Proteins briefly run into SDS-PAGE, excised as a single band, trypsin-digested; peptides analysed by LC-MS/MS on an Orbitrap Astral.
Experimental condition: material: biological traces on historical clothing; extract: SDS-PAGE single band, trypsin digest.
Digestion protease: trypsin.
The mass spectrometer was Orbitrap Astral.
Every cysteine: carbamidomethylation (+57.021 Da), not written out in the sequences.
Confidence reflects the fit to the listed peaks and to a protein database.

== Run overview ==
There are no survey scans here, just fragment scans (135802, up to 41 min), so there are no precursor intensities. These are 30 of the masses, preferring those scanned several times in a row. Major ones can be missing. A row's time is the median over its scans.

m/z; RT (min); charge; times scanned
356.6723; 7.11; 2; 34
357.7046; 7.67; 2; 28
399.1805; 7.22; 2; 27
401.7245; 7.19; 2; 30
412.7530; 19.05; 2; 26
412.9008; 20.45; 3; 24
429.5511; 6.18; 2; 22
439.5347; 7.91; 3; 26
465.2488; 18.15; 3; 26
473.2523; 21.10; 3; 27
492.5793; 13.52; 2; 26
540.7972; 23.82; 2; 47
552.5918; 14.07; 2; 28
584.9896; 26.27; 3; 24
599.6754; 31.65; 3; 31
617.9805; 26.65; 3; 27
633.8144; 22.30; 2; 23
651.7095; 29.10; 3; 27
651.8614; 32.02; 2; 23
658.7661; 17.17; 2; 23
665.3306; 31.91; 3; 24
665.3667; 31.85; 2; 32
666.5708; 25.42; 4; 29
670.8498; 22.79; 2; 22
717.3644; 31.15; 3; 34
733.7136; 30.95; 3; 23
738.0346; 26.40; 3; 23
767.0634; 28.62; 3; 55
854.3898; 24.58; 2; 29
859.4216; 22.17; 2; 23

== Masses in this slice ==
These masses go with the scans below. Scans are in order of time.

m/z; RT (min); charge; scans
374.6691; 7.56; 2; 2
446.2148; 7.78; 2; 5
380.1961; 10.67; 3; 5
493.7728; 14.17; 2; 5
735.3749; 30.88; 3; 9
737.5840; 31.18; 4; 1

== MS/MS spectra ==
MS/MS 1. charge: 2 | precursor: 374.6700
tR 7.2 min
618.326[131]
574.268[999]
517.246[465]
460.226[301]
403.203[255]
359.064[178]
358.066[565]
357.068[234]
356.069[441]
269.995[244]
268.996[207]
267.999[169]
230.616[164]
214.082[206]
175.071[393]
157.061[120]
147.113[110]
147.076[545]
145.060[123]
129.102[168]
Fragment ions:
403.20: y5
460.23: y6
230.62: y6^2
517.25: y7
574.27: y8
175.07: b2
157.06: b2-H2O
214.08: b3-H2O
147.08: a2
145.06: SG internal
Best hit: SSGGGGGGGR
Probability: 0.90

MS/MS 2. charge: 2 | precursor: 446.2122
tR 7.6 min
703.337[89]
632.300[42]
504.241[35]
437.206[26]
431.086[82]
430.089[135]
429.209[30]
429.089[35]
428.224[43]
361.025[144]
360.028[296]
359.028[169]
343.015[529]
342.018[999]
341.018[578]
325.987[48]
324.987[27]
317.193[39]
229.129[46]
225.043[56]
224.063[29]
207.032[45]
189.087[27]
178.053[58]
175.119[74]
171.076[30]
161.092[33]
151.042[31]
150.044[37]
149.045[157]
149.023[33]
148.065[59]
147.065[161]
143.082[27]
Fragment ions:
175.12: y1
504.24: y4
632.30: y5
703.34: y6
189.09: b2
171.08: b2-H2O
161.09: a2
437.21: parent-H2O^2
Best hit: STAQDVDR
Probability: 0.75
Competing matches: another sequence or form (0.25)

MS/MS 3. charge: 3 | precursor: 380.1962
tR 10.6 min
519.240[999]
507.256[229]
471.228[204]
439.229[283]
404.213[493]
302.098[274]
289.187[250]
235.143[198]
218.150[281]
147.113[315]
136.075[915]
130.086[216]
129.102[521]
Fragment ions:
147.11: y1
218.15: y2
289.19: y3
404.21: y4
519.24: y5
507.26: b4
129.10: y1-H2O
130.09: y1-NH3
302.10: DDA internal
136.08: immonium Y
Best hit: YKQSLDDAAK
Probability: 0.98

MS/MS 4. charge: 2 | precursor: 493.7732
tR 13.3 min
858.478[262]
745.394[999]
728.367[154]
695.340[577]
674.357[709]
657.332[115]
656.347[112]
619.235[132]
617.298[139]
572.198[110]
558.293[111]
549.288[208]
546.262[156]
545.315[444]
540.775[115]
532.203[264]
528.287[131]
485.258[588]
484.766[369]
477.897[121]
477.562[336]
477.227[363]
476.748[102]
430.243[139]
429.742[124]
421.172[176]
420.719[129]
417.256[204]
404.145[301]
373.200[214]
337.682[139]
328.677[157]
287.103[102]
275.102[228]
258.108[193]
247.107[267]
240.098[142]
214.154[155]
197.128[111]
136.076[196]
Fragment ions:
417.26: y3
545.32: y4
674.36: y5
337.68: y5^2
745.39: y6
373.20: y6^2
858.48: y7
429.74: y7^2
420.72: b7^2
528.29: y4-NH3
656.35: y5-H2O
657.33: y5-NH3
328.68: y5-H2O^2
728.37: y6-NH3
214.15: a2
484.77: parent-H2O^2
485.26: parent-NH3^2
240.10: EQ-H2O internal
258.11: EQ internal
Best hit: QLAEQNRK
Probability: 0.99

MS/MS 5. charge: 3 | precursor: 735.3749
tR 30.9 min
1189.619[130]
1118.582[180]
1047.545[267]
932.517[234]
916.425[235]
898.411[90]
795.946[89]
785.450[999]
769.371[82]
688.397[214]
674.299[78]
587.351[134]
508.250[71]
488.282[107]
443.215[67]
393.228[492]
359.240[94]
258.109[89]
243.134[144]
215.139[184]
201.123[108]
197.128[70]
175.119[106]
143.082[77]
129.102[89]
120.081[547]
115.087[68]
Fragment ions:
175.12: y1
359.24: y3
488.28: y4
587.35: y5
688.40: y6
785.45: y7
393.23: y7^2
932.52: y8
1047.55: y9
1118.58: y10
1189.62: y11
243.13: b2
916.43: b9
769.37: b8-H2O
898.41: b9-H2O
215.14: a2
115.09: AA-CO internal
143.08: AA internal
201.12: TV internal
258.11: AAD internal
120.08: immonium F
Best hit: ELVGTDATEVAADFPTVEALR
Probability: 0.99

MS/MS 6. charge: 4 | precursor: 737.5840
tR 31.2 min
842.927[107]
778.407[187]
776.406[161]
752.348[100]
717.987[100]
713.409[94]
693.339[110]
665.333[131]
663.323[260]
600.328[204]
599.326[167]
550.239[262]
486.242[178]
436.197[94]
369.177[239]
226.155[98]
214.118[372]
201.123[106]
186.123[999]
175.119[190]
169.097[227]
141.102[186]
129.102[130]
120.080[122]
Fragment ions: no ion series assigned
Best hit: no peptide assigned

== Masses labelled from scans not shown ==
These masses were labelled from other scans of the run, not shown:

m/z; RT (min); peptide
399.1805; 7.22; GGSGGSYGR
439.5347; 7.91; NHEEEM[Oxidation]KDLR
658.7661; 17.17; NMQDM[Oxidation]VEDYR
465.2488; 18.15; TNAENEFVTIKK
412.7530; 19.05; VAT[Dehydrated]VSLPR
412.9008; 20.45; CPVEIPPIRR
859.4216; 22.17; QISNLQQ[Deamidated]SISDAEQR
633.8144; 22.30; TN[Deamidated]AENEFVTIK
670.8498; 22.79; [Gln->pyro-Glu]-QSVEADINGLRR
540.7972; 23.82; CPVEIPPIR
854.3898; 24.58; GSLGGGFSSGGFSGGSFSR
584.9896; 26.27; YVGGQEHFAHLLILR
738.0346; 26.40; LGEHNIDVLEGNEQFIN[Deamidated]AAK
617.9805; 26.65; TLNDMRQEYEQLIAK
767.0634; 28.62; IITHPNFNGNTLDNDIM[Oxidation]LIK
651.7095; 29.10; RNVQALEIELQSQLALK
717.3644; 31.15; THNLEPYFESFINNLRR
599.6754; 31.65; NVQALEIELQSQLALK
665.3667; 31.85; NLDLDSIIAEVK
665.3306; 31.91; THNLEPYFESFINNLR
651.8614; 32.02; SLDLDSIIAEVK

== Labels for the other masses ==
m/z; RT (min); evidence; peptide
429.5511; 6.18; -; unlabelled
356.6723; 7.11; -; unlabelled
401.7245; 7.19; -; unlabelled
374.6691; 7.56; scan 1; SSGGGGGGGR
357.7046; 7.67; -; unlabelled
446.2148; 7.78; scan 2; STAQDVDR (uncertain)
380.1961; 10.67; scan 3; YKQSLDDAAK
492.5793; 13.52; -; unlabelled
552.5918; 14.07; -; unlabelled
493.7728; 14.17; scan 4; QLAEQNRK
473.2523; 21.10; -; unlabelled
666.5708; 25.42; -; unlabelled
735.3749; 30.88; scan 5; ELVGTDATEVAADFPTVEALR
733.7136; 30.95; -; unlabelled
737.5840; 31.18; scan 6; unlabelled